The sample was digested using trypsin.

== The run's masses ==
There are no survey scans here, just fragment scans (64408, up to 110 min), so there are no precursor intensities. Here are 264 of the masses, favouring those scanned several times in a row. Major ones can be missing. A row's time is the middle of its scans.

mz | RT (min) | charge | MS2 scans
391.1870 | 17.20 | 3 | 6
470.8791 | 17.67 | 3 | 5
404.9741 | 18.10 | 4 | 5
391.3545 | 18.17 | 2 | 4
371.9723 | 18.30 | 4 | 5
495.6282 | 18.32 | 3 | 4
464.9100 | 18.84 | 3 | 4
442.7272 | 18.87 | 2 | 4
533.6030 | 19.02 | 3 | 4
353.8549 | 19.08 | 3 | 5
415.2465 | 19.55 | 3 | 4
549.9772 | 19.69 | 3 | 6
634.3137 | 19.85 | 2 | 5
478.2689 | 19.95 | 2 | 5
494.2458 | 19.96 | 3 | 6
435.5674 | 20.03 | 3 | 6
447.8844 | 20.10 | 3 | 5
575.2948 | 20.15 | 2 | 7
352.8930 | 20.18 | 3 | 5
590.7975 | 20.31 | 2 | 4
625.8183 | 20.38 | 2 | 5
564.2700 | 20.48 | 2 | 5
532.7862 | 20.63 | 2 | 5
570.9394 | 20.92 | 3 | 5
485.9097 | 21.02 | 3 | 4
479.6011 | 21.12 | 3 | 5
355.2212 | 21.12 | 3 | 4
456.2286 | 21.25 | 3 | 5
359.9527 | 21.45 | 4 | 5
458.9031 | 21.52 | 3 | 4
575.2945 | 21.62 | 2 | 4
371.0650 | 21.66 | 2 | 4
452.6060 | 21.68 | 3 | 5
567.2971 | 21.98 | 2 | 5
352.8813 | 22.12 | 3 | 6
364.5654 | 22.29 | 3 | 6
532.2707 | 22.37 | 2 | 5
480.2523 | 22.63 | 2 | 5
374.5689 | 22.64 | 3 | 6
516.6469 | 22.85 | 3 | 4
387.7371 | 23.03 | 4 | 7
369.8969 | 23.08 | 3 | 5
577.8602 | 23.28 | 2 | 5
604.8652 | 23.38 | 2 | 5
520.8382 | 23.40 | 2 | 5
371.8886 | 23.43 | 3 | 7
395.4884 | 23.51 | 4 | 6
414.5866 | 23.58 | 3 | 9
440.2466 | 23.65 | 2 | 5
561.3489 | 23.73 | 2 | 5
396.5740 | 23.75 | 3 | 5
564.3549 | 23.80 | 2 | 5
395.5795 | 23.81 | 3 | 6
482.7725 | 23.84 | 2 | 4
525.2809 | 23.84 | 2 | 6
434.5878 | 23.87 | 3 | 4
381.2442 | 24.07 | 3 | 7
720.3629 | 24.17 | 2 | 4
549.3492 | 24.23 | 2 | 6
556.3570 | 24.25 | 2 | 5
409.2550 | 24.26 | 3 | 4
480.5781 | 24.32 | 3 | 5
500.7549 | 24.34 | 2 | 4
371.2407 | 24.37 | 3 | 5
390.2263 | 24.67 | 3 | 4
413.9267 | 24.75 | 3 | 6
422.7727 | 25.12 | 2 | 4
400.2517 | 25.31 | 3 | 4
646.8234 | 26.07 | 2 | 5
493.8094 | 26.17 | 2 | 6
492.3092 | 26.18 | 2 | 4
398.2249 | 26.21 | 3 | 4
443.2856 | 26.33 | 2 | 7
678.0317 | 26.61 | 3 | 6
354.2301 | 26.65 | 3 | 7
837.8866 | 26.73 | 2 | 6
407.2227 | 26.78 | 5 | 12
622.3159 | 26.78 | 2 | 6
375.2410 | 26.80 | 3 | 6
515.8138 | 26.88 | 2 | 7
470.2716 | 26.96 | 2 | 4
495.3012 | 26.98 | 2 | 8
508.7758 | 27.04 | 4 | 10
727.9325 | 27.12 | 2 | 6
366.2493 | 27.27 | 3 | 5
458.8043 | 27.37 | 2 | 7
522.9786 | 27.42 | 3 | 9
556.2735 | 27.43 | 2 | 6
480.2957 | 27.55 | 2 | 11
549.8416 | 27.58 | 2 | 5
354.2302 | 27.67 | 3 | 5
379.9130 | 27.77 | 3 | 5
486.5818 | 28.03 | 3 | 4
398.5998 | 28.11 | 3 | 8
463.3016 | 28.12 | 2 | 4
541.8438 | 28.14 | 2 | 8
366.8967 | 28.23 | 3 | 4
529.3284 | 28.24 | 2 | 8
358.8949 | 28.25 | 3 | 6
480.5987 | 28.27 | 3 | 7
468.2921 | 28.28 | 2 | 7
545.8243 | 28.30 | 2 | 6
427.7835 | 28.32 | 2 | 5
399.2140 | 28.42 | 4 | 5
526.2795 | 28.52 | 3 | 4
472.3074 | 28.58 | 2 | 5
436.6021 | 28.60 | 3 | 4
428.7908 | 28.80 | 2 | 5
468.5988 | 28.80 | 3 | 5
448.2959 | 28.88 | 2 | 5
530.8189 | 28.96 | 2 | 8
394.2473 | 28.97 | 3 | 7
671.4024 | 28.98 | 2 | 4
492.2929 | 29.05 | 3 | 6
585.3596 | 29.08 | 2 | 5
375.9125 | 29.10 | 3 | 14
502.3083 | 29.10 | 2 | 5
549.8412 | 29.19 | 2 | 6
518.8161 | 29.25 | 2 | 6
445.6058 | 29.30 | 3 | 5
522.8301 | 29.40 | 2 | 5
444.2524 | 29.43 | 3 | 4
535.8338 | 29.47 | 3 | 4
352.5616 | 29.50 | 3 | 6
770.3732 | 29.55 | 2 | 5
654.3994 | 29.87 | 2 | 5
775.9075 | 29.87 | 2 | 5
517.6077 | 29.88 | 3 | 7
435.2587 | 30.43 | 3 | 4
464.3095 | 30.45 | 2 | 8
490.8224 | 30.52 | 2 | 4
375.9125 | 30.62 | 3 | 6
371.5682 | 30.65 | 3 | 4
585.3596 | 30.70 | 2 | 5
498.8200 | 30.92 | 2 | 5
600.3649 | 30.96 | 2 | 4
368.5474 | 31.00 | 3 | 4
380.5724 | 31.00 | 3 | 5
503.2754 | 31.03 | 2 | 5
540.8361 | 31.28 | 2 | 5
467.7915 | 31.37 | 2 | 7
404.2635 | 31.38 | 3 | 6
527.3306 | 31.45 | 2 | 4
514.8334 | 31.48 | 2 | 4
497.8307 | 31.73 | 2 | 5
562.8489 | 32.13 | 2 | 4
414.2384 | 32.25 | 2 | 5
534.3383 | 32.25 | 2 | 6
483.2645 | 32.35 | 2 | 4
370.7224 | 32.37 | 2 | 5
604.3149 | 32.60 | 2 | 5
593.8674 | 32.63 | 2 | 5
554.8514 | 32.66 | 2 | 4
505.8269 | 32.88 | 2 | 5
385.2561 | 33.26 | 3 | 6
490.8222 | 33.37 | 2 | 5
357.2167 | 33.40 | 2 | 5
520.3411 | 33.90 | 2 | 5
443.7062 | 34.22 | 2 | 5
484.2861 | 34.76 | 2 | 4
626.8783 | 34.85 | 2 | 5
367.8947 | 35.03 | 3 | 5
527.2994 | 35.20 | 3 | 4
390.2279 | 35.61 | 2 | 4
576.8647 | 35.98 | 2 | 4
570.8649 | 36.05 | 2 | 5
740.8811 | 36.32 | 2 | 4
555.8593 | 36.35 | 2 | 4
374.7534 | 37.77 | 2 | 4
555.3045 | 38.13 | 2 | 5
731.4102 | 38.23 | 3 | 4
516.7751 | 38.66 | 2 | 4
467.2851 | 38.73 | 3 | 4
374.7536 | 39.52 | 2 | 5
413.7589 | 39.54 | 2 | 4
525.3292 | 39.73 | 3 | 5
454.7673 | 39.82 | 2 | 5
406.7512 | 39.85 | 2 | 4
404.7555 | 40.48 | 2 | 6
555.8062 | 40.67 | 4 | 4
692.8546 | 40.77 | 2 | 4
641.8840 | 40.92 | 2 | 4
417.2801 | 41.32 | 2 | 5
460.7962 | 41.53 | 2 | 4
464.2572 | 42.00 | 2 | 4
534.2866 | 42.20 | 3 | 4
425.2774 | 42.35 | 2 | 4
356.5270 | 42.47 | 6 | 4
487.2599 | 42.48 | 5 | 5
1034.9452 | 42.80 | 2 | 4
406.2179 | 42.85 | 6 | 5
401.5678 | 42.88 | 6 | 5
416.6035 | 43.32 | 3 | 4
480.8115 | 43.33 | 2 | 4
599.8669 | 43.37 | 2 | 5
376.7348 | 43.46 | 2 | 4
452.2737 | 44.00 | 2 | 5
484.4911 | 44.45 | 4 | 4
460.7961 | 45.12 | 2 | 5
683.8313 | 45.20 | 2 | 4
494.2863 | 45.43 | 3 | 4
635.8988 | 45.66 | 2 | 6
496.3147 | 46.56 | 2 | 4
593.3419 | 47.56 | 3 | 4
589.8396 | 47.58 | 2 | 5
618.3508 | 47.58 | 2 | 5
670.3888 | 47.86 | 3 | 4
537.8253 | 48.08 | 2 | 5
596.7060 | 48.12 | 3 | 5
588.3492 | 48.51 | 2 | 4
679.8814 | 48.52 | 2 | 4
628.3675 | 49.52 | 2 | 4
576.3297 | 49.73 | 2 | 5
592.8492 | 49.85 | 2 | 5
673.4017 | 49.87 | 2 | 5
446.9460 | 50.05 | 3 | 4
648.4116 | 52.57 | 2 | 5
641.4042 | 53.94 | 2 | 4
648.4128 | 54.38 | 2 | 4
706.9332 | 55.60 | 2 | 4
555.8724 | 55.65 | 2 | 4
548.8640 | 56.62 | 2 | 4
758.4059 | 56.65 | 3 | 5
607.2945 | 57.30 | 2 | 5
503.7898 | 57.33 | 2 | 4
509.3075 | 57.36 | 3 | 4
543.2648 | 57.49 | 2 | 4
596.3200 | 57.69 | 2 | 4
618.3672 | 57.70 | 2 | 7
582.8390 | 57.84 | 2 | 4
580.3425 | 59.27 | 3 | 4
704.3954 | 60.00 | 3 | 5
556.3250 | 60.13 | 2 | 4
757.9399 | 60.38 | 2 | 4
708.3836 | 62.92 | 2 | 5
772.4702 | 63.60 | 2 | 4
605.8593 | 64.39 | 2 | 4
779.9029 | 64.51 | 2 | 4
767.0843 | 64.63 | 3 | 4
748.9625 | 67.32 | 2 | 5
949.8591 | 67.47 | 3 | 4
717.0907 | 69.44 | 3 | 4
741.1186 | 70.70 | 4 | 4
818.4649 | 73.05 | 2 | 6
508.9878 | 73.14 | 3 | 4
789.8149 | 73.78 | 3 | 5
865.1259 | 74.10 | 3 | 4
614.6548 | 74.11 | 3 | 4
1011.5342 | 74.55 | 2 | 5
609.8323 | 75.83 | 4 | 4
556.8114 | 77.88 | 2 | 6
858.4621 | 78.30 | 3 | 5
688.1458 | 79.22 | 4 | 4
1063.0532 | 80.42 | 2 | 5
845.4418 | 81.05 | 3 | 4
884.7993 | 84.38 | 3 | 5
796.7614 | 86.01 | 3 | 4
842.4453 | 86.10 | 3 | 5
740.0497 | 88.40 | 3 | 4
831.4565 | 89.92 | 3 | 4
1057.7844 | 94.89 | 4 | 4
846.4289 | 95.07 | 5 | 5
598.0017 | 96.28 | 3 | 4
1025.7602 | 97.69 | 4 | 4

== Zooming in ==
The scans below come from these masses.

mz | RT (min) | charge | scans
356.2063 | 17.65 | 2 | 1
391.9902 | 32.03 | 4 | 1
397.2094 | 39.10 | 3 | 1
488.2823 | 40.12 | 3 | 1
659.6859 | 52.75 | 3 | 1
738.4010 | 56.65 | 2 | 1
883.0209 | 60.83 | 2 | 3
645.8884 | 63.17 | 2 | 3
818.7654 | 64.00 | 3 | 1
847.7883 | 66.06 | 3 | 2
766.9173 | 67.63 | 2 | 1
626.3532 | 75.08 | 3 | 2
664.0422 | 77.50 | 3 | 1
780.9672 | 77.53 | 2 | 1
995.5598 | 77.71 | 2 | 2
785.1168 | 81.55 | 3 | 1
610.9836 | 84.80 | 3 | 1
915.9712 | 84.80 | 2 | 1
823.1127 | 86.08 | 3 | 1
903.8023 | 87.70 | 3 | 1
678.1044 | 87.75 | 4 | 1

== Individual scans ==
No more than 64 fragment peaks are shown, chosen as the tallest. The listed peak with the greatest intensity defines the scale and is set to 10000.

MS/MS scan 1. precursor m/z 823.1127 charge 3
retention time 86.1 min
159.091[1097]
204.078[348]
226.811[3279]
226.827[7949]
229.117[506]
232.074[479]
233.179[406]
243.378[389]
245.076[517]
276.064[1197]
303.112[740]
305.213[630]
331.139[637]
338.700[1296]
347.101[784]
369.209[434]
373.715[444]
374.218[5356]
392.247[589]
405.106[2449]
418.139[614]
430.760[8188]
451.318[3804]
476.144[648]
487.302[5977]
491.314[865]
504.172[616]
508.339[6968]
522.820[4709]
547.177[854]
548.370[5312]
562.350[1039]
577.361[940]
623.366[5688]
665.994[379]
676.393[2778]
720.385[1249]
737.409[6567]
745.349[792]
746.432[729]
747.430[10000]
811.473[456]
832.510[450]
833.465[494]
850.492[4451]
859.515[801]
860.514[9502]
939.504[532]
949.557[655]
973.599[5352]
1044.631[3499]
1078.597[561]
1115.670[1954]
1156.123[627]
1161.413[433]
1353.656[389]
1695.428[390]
Peaks accounted for:
451.318	y1
508.339	y2
392.247	b1
491.314	b2
562.350	b3
676.393	b4
747.430	b5
860.514	b6
973.599	b7
1044.631	b8
1115.670	b9
303.112	internal AAC[Carbamidomethyl]
347.101	internal AC[Carbamidomethyl]D
405.106	internal C[Carbamidomethyl]DE
418.139	internal AAC[Carbamidomethyl]D
476.144	internal AC[Carbamidomethyl]DE
504.172	internal C[Carbamidomethyl]DEV
305.213	cleaved tag
Candidate sequences:
* [TMTpro]-SVANAIIAAC[Carbamidomethyl]DEVLNNGK[TMTpro] 0.90

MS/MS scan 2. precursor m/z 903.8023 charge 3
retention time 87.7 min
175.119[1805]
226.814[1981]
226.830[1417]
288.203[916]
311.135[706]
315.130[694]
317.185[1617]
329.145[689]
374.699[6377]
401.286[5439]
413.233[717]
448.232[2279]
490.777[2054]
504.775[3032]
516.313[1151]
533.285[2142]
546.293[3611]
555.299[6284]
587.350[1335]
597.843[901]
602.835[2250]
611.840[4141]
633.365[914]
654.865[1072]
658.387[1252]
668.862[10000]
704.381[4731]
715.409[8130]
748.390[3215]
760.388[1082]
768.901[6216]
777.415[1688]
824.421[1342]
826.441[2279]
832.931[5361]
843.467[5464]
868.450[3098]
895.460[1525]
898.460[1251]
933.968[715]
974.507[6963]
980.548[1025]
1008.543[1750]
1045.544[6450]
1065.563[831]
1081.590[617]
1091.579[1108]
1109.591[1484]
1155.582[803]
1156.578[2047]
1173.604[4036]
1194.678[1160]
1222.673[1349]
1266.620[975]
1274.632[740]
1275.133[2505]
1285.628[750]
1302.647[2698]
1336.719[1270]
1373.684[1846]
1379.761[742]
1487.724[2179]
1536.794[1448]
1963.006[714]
Peaks accounted for:
175.119	y1
288.203	y2
401.286	y3
516.313	y4
587.350	y5
658.387	y6
715.409	y7
843.467	y8
974.507	y9
1045.544	y10
1173.604	y11
1302.647	y12
1373.684	y13
1487.724	y14
633.365	b3
317.185	b3(2+)
748.390	b4
374.699	b4(2+)
895.460	b5
448.232	b5(2+)
1008.543	b6
504.775	b6(2+)
1109.591	b7
555.299	b7(2+)
1222.673	b8
611.840	b8(2+)
1336.719	b9
668.862	b9(2+)
704.381	b10(2+)
1536.794	b11
768.901	b11(2+)
832.931	b12(2+)
868.450	b13(2+)
933.968	b14(2+)
826.441	y8-17
413.233	y8-18(2+)
1155.582	y11-18
1156.578	y11-17
1285.628	y12-17
1091.579	b7-18
546.293	b7-18(2+)
602.835	b8-18(2+)
760.388	b11-17(2+)
824.421	b12-17(2+)
980.548	a6
1081.590	a7
1194.678	a8
311.135	internal AEQ-18
315.130	internal NAE
329.145	internal AEQ
Candidate sequences:
* [TMTpro]-RGDDFITLNAEQAMQGAADILR 0.99

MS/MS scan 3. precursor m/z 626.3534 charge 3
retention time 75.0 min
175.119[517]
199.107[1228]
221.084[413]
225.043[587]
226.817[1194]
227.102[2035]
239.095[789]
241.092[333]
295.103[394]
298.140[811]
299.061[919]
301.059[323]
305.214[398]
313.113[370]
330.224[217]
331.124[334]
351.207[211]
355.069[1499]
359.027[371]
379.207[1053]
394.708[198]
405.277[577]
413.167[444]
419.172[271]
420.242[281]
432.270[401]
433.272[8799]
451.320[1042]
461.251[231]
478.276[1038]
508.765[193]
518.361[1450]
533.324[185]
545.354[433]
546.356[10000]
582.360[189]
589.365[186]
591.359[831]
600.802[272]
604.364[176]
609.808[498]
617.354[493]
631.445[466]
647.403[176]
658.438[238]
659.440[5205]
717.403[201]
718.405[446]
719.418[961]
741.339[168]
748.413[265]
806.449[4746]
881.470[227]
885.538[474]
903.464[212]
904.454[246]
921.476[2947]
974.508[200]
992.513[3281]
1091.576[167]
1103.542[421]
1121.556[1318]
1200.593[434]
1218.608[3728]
Peaks accounted for:
175.119	y1
379.207	y3
478.276	y4
591.359	y5
719.418	y6
806.449	y7
921.476	y8
992.513	y9
1121.556	y10
1218.608	y11
609.808	y11(2+)
433.272	b1
546.356	b2
659.440	b3
885.538	b5
903.464	y8-18
904.454	y8-17
974.508	y9-18
1103.542	y10-18
1200.593	y11-18
600.802	y11-18(2+)
405.277	a1
518.361	a2
631.445	a3
199.107	internal PE-28
227.102	internal PE
298.140	internal PEA
313.113	internal S[Formyl]SQ-18
331.124	internal S[Formyl]SQ
413.167	internal PEAS[Formyl]
305.214	cleaved tag
Candidate sequences:
* [TMTpro]-QILPEAS[Formyl]SQIVGFR 0.90

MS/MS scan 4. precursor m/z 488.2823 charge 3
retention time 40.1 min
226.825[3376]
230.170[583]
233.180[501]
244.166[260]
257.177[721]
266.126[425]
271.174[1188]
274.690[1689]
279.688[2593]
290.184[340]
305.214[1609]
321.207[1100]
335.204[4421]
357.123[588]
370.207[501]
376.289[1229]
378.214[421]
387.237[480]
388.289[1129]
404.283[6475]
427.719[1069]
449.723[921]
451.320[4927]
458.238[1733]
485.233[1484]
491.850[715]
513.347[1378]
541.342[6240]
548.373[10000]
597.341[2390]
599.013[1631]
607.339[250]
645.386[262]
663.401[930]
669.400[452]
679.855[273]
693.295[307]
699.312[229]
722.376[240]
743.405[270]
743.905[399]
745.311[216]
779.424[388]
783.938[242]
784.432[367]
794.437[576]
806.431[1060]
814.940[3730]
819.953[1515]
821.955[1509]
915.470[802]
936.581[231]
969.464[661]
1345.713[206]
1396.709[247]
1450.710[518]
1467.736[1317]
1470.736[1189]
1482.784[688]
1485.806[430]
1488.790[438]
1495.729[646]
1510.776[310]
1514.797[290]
Peaks accounted for:
451.320	y1
548.373	y2
274.690	y2(2+)
663.401	y3
794.437	y4
404.283	b1
541.342	b2
271.174	b2(2+)
669.400	b3
335.204	b3(2+)
915.470	b5
458.238	b5(2+)
645.386	y3-18
449.723	b5-17(2+)
376.289	a1
513.347	a2
266.126	internal HQ
305.214	cleaved tag
Candidate sequences:
* [TMTpro]-VHQMDPK[TMTpro] 0.99

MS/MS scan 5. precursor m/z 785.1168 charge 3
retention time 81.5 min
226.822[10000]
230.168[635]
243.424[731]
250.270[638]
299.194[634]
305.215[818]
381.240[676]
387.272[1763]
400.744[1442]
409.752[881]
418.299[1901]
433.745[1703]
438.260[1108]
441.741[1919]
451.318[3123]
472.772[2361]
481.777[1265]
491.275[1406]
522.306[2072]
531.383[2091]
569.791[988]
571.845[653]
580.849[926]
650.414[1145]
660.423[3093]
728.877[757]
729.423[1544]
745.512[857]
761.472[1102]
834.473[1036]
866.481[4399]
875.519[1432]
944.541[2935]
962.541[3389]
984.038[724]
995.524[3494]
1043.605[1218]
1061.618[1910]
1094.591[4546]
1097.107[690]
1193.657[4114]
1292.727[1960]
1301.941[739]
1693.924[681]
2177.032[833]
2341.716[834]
Peaks accounted for:
387.272	y3
729.423	y6
866.481	y7
433.745	y7(2+)
995.524	y8
1094.591	y9
1193.657	y10
1292.727	y11
1693.924	y16
418.299	b1
531.383	b2
660.423	b3
761.472	b4
875.519	b6
962.541	b7
1061.618	b8
984.038	b16(2+)
944.541	b7-18
1043.605	b8-18
305.215	cleaved tag
Candidate sequences:
* [TMTpro]-LIETGGSVVVVEHNLDVIR 0.99

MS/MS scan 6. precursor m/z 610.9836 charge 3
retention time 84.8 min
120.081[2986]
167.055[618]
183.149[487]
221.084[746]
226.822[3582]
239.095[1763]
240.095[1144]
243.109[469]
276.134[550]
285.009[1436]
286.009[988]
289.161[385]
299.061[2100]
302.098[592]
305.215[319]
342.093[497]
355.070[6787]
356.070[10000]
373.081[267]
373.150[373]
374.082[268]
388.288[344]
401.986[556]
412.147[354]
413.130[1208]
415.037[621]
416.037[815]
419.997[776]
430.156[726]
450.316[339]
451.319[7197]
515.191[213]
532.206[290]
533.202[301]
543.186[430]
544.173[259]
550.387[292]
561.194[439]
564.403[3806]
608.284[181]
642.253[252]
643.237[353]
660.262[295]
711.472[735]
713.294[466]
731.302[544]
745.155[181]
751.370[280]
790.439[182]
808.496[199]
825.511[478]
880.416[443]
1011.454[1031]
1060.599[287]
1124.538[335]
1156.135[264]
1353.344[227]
Peaks accounted for:
451.319	y1
564.403	y2
711.472	y3
825.511	y4
430.156	b4
561.194	b5
660.262	b6
731.302	b7
342.093	b3-17
412.147	b4-18
413.130	b4-17
543.186	b5-18
544.173	b5-17
642.253	b6-18
643.237	b6-17
713.294	b7-18
533.202	a5
302.098	internal DDA
120.081	immonium F
305.215	cleaved tag
Candidate sequences:
* QDDAMVAFQNFIK[TMTpro] 0.99

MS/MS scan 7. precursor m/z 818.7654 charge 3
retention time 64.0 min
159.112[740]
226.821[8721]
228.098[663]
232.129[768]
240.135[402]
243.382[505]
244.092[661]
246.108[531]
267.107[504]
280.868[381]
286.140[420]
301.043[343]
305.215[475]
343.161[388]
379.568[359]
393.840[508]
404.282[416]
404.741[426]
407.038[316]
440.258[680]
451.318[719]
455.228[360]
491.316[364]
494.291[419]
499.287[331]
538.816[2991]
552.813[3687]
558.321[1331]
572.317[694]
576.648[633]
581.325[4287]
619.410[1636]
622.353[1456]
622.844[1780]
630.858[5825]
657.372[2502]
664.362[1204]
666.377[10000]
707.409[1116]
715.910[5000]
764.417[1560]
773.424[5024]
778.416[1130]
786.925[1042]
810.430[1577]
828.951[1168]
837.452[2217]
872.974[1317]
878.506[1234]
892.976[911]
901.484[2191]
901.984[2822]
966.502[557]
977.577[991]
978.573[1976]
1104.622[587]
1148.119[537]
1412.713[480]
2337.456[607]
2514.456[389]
Peaks accounted for: -
Candidate sequences: no confident match

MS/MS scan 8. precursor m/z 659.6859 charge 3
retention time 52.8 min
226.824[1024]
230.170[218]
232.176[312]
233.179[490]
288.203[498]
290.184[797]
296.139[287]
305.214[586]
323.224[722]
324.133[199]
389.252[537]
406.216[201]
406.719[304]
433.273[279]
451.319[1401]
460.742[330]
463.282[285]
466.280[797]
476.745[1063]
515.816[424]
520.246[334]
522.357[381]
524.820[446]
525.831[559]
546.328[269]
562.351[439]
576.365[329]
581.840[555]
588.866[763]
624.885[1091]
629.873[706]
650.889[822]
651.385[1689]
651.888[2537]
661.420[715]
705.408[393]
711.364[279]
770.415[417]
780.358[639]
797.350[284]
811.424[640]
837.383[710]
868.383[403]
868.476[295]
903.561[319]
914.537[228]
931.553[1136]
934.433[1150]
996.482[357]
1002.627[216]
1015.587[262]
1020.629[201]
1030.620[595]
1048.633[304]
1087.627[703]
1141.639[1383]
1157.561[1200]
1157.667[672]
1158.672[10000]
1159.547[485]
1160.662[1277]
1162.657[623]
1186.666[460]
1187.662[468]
Peaks accounted for: -
Candidate sequences: unassigned

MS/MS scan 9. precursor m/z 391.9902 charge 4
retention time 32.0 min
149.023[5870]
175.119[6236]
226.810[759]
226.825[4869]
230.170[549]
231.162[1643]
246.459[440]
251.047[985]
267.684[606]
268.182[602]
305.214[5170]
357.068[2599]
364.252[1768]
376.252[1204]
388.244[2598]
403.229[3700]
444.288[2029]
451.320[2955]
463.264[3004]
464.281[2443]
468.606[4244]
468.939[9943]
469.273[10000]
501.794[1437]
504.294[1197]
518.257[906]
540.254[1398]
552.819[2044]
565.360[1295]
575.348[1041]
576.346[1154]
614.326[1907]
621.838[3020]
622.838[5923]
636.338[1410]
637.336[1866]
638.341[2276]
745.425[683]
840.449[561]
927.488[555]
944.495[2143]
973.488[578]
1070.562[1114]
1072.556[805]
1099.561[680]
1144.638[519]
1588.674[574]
Peaks accounted for:
175.119	y1
403.229	y3
518.257	y4
504.294	y6(2+)
552.819	y7(2+)
231.162	b1(2+)
388.244	b5(3+)
464.281	b7(3+)
305.214	cleaved tag
Candidate sequences:
* [TMTpro]-RPGK[TMTpro]DLDR 0.75
* another sequence or form 0.25

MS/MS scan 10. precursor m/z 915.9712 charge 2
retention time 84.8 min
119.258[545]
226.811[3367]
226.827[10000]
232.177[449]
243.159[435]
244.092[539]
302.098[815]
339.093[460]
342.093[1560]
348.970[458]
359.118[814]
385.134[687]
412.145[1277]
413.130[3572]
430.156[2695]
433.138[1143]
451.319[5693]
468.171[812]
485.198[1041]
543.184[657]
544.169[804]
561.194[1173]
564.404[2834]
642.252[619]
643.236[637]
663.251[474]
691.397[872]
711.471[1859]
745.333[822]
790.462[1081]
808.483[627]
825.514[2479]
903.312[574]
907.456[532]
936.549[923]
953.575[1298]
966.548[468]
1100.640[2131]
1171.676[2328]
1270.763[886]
The same neutral mass as scan 6, in a different charge state and at about the same time. Shared peaks include that scan's b4, b5, y1, y2, y3 and y4.
Peaks accounted for:
451.319	y1
564.404	y2
711.471	y3
825.514	y4
953.575	y5
1100.640	y6
1171.676	y7
244.092	b2
359.118	b3
430.156	b4
561.194	b5
808.483	y4-17
936.549	y5-17
342.093	b3-17
412.145	b4-18
413.130	b4-17
543.184	b5-18
544.169	b5-17
642.252	b6-18
643.236	b6-17
907.456	prec-17(2+)
302.098	internal DDA
433.138	internal DDAM
Candidate sequences:
* QDDAMVAFQNFIK[TMTpro] 0.99

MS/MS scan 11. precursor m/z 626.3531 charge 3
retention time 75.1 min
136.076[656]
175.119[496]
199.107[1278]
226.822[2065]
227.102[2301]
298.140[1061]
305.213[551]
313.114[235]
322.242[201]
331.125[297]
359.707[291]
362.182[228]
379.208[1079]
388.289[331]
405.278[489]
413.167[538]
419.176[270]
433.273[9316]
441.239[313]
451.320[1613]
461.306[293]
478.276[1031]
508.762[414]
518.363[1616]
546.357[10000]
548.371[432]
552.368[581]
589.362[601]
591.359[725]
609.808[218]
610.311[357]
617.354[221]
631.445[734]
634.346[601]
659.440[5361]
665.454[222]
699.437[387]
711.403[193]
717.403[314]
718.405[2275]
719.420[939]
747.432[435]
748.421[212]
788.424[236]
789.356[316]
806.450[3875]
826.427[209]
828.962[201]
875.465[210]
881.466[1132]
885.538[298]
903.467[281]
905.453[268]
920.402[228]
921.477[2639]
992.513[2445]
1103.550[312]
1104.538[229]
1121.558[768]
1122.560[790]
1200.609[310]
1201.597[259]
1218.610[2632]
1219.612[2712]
The same precursor as scan 3 and at about the same time. Recurring here: scan 3's y5, y6, y7, y8, y9, y10, y11 and y11(2+).
Peaks accounted for:
175.119	y1
379.208	y3
478.276	y4
591.359	y5
719.420	y6
806.450	y7
921.477	y8
992.513	y9
1121.558	y10
1218.610	y11
609.808	y11(2+)
433.273	b1
546.357	b2
659.440	b3
885.538	b5
362.182	y3-17
903.467	y8-18
1103.550	y10-18
1104.538	y10-17
1200.609	y11-18
405.278	a1
518.363	a2
631.445	a3
199.107	internal PE-28
227.102	internal PE
298.140	internal PEA
313.114	internal S[Formyl]SQ-18
331.125	internal S[Formyl]SQ
413.167	internal PEAS[Formyl]
305.213	cleaved tag
1122.560	y10+i
1219.612	y11+i
Candidate sequences:
* [TMTpro]-QILPEAS[Formyl]SQIVGFR 0.85
* another sequence or form 0.15

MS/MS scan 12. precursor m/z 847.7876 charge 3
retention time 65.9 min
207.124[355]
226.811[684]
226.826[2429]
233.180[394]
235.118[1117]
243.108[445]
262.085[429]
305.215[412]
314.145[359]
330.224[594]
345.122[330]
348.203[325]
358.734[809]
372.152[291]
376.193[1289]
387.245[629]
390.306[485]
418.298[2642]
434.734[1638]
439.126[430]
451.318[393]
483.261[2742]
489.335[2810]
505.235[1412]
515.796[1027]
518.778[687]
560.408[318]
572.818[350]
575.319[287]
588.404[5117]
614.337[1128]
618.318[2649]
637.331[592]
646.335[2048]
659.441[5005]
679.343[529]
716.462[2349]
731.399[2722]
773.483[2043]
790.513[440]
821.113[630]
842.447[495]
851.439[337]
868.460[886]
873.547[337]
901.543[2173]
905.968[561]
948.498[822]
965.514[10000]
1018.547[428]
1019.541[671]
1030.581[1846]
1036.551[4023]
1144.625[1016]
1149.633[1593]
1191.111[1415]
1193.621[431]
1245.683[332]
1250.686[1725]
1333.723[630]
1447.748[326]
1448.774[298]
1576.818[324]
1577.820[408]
Peaks accounted for:
376.193	y3
505.235	y4
618.318	y5
731.399	y6
868.460	y7
434.734	y7(2+)
965.514	y8
483.261	y8(2+)
1036.551	y9
518.778	y9(2+)
1149.633	y10
575.319	y10(2+)
1250.686	y11
418.298	b1
489.335	b2
588.404	b3
659.441	b4
716.462	b5
773.483	b6
901.543	b7
1030.581	b8
1144.625	b9
1576.818	b13
905.968	b15(2+)
851.439	y7-17
948.498	y8-17
1018.547	y9-18
1333.723	y12-64
390.306	a1
560.408	a3
873.547	a7
207.124	internal PH-28
235.118	internal PH
243.108	internal GGQ
262.085	internal NM[Oxidation]
314.145	internal AGGQ
348.203	internal PHL
372.152	internal QEN
305.215	cleaved tag
1577.820	b13+i
Candidate sequences:
* [TMTpro]-IAVAGGQENM[Oxidation]TLAPHLLENSR 0.99

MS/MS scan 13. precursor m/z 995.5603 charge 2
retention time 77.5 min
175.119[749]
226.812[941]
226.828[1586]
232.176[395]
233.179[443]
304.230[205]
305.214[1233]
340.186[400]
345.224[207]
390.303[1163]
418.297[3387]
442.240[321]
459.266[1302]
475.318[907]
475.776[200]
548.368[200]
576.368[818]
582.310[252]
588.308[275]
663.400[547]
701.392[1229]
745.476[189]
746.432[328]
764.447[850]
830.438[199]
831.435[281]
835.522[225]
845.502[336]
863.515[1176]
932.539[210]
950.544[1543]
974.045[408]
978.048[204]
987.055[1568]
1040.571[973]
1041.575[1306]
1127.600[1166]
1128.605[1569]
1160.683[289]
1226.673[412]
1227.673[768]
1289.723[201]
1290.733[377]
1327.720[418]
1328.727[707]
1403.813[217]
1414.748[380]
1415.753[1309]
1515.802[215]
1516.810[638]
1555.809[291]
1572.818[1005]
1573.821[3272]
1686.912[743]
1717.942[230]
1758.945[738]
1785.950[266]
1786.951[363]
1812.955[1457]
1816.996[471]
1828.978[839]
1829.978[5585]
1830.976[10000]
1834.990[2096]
Peaks accounted for:
175.119	y1
345.224	y3
459.266	y4
588.308	y5
701.392	y6
830.438	y7
1040.571	y9
1127.600	y10
1226.673	y11
1327.720	y12
1414.748	y13
1515.802	y14
1572.818	y15
418.297	b1
475.318	b2
576.368	b3
663.400	b4
764.447	b5
863.515	b6
950.544	b7
1160.683	b9
1289.723	b10
442.240	y4-17
746.432	b5-18
845.502	b6-18
932.539	b7-18
390.303	a1
548.368	a3
835.522	a6
340.186	internal PIE
582.310	internal PIELE
305.214	cleaved tag
1128.605	y10+i
Candidate sequences:
* [TMTpro]-LGTSTVSPIELENAVR 0.99

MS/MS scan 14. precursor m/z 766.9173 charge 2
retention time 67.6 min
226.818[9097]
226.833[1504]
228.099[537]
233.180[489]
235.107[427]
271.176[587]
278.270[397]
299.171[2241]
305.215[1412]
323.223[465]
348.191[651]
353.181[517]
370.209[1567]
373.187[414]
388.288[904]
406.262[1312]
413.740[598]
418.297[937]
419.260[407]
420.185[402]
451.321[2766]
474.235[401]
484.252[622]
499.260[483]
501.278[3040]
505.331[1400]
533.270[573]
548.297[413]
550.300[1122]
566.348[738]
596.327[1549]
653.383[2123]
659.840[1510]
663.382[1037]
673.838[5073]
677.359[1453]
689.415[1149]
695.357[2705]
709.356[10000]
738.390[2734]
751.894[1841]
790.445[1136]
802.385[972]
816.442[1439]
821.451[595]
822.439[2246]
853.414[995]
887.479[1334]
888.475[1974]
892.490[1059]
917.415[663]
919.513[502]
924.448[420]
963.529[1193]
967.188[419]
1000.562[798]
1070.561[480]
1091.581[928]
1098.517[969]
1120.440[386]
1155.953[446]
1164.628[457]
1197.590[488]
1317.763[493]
Peaks accounted for:
451.321	y1
566.348	y2
653.383	y3
816.442	y4
887.479	y5
1000.562	y6
299.171	b3
370.209	b4
533.270	b5
353.181	b4-17
271.176	a3
305.215	cleaved tag
Candidate sequences:
* NALAYLAYSDK[TMTpro] 0.99

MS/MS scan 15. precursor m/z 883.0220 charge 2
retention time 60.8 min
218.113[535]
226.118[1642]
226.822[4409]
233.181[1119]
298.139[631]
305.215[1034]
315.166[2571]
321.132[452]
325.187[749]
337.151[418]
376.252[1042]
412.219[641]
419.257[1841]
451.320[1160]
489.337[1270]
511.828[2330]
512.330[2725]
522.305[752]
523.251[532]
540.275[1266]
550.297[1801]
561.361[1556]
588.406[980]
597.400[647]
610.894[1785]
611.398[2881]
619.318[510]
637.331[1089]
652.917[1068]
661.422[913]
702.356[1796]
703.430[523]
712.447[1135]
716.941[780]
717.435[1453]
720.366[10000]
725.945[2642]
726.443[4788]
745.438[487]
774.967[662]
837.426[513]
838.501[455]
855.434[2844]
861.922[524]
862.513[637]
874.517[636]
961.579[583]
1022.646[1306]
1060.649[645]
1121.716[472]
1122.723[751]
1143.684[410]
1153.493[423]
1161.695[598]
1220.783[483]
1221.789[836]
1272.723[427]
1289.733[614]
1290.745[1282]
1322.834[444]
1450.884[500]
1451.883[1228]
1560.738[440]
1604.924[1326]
Peaks accounted for:
218.113	y2
315.166	y3
1022.646	b4
1121.716	b5
561.361	b5(2+)
1220.783	b6
610.894	b6(2+)
661.422	b7(2+)
1450.884	b8
725.945	b8(2+)
838.501	b10(2+)
298.139	y3-17
1272.723	y9-18
652.917	b7-17(2+)
716.941	b8-18(2+)
717.435	b8-17(2+)
874.517	prec-17(2+)
305.215	cleaved tag
Candidate sequences:
* [TMTpro]-GIK[TMTpro]DVVTQ[Deamidated]PQA 0.98

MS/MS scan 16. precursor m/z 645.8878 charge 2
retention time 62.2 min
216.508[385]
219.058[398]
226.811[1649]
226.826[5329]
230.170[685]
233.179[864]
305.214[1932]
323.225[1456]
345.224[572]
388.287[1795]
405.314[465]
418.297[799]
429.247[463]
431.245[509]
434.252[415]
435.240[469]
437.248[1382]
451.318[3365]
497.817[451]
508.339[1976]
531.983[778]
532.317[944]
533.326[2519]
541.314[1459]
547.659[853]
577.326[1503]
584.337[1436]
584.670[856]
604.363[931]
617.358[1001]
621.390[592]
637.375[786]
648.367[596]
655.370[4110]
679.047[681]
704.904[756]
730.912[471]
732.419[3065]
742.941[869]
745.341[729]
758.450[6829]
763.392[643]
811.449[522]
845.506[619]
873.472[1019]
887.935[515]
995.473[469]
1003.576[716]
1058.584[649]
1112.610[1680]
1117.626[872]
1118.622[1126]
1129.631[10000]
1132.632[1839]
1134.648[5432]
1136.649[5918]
Peaks accounted for:
345.224	y3
758.450	y7
873.472	y8
437.248	y8(2+)
418.297	b1
533.326	b2
604.363	b3
732.419	b4
845.506	b5
1003.576	b7
429.247	y4-17
637.375	prec-17(2+)
305.214	cleaved tag
Candidate sequences:
* [TMTpro]-LN[Deamidated]AQITGIR 0.99

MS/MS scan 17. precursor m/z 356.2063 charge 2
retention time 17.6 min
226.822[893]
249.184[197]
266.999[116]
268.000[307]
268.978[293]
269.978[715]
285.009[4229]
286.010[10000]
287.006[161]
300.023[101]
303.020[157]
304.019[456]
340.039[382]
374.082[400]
Peaks accounted for: -
Candidate sequences: not identified

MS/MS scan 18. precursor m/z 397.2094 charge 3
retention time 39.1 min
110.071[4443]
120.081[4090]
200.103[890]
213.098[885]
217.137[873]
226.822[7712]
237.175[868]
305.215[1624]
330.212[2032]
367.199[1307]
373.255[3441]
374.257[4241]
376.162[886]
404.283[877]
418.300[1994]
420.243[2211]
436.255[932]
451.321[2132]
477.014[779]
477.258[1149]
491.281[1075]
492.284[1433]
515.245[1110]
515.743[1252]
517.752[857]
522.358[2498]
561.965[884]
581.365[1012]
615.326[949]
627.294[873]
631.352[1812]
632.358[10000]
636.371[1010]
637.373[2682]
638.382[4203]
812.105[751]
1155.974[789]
Peaks accounted for: -
Candidate sequences: unassigned

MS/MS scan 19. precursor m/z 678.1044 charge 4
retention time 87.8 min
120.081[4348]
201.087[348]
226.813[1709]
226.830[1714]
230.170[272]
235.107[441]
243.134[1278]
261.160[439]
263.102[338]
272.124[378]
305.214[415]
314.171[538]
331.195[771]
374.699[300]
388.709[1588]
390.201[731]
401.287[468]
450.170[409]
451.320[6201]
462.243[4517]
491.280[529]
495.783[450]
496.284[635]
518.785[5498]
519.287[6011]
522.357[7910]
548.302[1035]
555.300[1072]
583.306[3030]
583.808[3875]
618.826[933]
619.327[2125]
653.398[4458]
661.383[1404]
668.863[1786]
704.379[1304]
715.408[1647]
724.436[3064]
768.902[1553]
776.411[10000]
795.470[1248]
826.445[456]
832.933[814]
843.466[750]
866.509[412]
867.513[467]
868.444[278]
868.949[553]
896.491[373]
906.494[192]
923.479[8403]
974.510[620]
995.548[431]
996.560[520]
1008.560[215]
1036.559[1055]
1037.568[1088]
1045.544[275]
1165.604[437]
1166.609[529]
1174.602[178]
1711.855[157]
The same neutral mass as scan 2, in a different charge state and at about the same time. Shared peaks include that scan's b11(2+), b12(2+), b13(2+), y3, y7, y8, y9 and y10.
Peaks accounted for:
401.287	y3
715.408	y7
843.466	y8
974.510	y9
1045.544	y10
374.699	b4(2+)
555.300	b7(2+)
668.863	b9(2+)
704.379	b10(2+)
768.902	b11(2+)
832.933	b12(2+)
868.444	b13(2+)
826.445	y8-17
120.081	immonium F
305.214	cleaved tag
868.949	b13(2+)+i
Candidate sequences:
* [TMTpro]-RGDDFITLNAEQAMQGAADILR 0.99
Probable second peptide in the scan: [TMTpro]-DAGLDFIEAAAMAK[TMTpro] [z=3] - y1 451.320, b2 491.280, y2 522.357, b3 548.302, y3 653.398, b4 661.383, y4 724.436, b5 776.411, y5 795.470, y6 866.509, b6 923.479, y7 995.548, b7 1036.559, b8 1165.604

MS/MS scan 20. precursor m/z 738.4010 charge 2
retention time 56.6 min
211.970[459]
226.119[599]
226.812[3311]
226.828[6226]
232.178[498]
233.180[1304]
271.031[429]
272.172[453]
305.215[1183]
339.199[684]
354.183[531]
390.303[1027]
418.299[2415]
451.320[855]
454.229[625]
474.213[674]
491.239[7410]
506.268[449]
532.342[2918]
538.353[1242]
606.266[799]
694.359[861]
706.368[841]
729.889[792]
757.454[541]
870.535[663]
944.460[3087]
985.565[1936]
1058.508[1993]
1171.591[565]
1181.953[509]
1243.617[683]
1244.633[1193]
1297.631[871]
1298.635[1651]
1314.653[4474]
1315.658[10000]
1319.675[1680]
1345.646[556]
Peaks accounted for:
491.239	y4
606.266	y5
944.460	y8
1058.508	y9
418.299	b1
532.342	b2
757.454	b4
870.535	b5
985.565	b6
474.213	y4-17
390.303	a1
729.889	prec-17(2+)
454.229	internal PQID
305.215	cleaved tag
Candidate sequences:
* [TMTpro]-LNPQIDMGQR 0.99

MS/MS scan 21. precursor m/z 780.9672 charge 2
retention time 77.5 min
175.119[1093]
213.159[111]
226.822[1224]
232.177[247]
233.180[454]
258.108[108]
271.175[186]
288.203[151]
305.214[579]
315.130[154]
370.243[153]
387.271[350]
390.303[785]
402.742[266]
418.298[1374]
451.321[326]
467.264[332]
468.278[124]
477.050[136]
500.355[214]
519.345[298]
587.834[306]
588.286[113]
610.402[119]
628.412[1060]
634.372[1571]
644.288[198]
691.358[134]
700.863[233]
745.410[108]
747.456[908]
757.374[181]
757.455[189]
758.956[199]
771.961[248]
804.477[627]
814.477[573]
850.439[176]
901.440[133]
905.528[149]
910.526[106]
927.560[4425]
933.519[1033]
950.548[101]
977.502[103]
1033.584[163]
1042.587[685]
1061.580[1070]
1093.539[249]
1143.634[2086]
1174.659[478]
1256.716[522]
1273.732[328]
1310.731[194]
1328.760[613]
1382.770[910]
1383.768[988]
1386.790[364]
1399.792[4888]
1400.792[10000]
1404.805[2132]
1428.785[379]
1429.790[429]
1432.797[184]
Peaks accounted for:
175.119	y1
288.203	y2
387.271	y3
500.355	y4
628.412	y5
757.455	y6
814.477	y7
927.560	y8
1042.587	y9
1143.634	y10
418.298	b1
519.345	b2
634.372	b3
747.456	b4
804.477	b5
933.519	b6
1061.580	b7
1174.659	b8
1273.732	b9
271.175	y2-17
370.243	y3-17
910.526	y8-17
390.303	a1
905.528	a6
1033.584	a7
771.961	prec-18(2+)
213.159	internal IV
258.108	internal EQ
315.130	internal GEQ
305.214	cleaved tag
Candidate sequences:
* [TMTpro]-ITDLGEQIVIR 0.99

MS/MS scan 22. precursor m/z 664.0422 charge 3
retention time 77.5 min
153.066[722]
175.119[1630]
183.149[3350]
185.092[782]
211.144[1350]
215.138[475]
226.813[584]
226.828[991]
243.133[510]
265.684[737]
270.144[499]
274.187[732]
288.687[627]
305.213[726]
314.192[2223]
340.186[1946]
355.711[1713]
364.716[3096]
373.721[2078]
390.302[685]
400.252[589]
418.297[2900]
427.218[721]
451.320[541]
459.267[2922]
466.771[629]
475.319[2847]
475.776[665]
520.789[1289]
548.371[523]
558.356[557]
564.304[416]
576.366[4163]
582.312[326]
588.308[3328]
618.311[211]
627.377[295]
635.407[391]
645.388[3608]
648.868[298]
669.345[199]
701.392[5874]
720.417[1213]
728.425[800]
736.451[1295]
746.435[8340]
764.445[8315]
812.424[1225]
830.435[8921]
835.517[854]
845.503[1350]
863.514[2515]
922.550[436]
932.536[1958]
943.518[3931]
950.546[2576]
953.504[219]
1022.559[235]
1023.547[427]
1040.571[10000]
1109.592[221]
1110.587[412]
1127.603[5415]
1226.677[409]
The same neutral mass as scan 13, at another charge and at about the same time. Recurring here: scan 13's y1, y4, y5, y6, y7, y9, y10 and y11.
Peaks accounted for:
175.119	y1
274.187	y2
459.267	y4
588.308	y5
701.392	y6
830.435	y7
943.518	y8
1040.571	y9
520.789	y9(2+)
1127.603	y10
564.304	y10(2+)
1226.677	y11
418.297	b1
475.319	b2
576.366	b3
764.445	b5
863.514	b6
950.546	b7
812.424	y7-18
1022.559	y9-18
1023.547	y9-17
1109.592	y10-18
558.356	b3-18
645.388	b4-18
746.435	b5-18
845.503	b6-18
932.536	b7-18
390.302	a1
548.371	a3
736.451	a5
835.517	a6
922.550	a7
183.149	internal PI-28
185.092	internal SP
211.144	internal PI
215.138	internal IE-28
243.133	internal IE
340.186	internal PIE
427.218	internal SPIE
582.312	internal PIELE
305.213	cleaved tag
Candidate sequences:
* [TMTpro]-LGTSTVSPIELENAVR 0.99

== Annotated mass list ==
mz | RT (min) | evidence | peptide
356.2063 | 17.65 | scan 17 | not assigned
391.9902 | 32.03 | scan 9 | [TMTpro]-RPGK[TMTpro]DLDR (uncertain)
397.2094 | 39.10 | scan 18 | not assigned
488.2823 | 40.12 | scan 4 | [TMTpro]-VHQMDPK[TMTpro]
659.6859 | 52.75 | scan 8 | not assigned
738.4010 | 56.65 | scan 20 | [TMTpro]-LNPQIDMGQR
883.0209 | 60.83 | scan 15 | [TMTpro]-GIK[TMTpro]DVVTQ[Deamidated]PQA
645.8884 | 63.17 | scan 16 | [TMTpro]-LN[Deamidated]AQITGIR
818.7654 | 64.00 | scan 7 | not assigned
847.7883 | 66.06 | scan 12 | [TMTpro]-IAVAGGQENM[Oxidation]TLAPHLLENSR
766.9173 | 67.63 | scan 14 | NALAYLAYSDK[TMTpro]
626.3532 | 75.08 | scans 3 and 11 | [TMTpro]-QILPEAS[Formyl]SQIVGFR
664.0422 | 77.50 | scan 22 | [TMTpro]-LGTSTVSPIELENAVR
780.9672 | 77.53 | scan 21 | [TMTpro]-ITDLGEQIVIR
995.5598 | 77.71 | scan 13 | [TMTpro]-LGTSTVSPIELENAVR
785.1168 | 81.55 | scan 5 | [TMTpro]-LIETGGSVVVVEHNLDVIR
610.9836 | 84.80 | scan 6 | QDDAMVAFQNFIK[TMTpro]
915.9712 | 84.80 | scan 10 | QDDAMVAFQNFIK[TMTpro]
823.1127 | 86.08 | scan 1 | [TMTpro]-SVANAIIAAC[Carbamidomethyl]DEVLNNGK[TMTpro]
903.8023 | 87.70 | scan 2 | [TMTpro]-RGDDFITLNAEQAMQGAADILR
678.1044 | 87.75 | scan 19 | [TMTpro]-RGDDFITLNAEQAMQGAADILR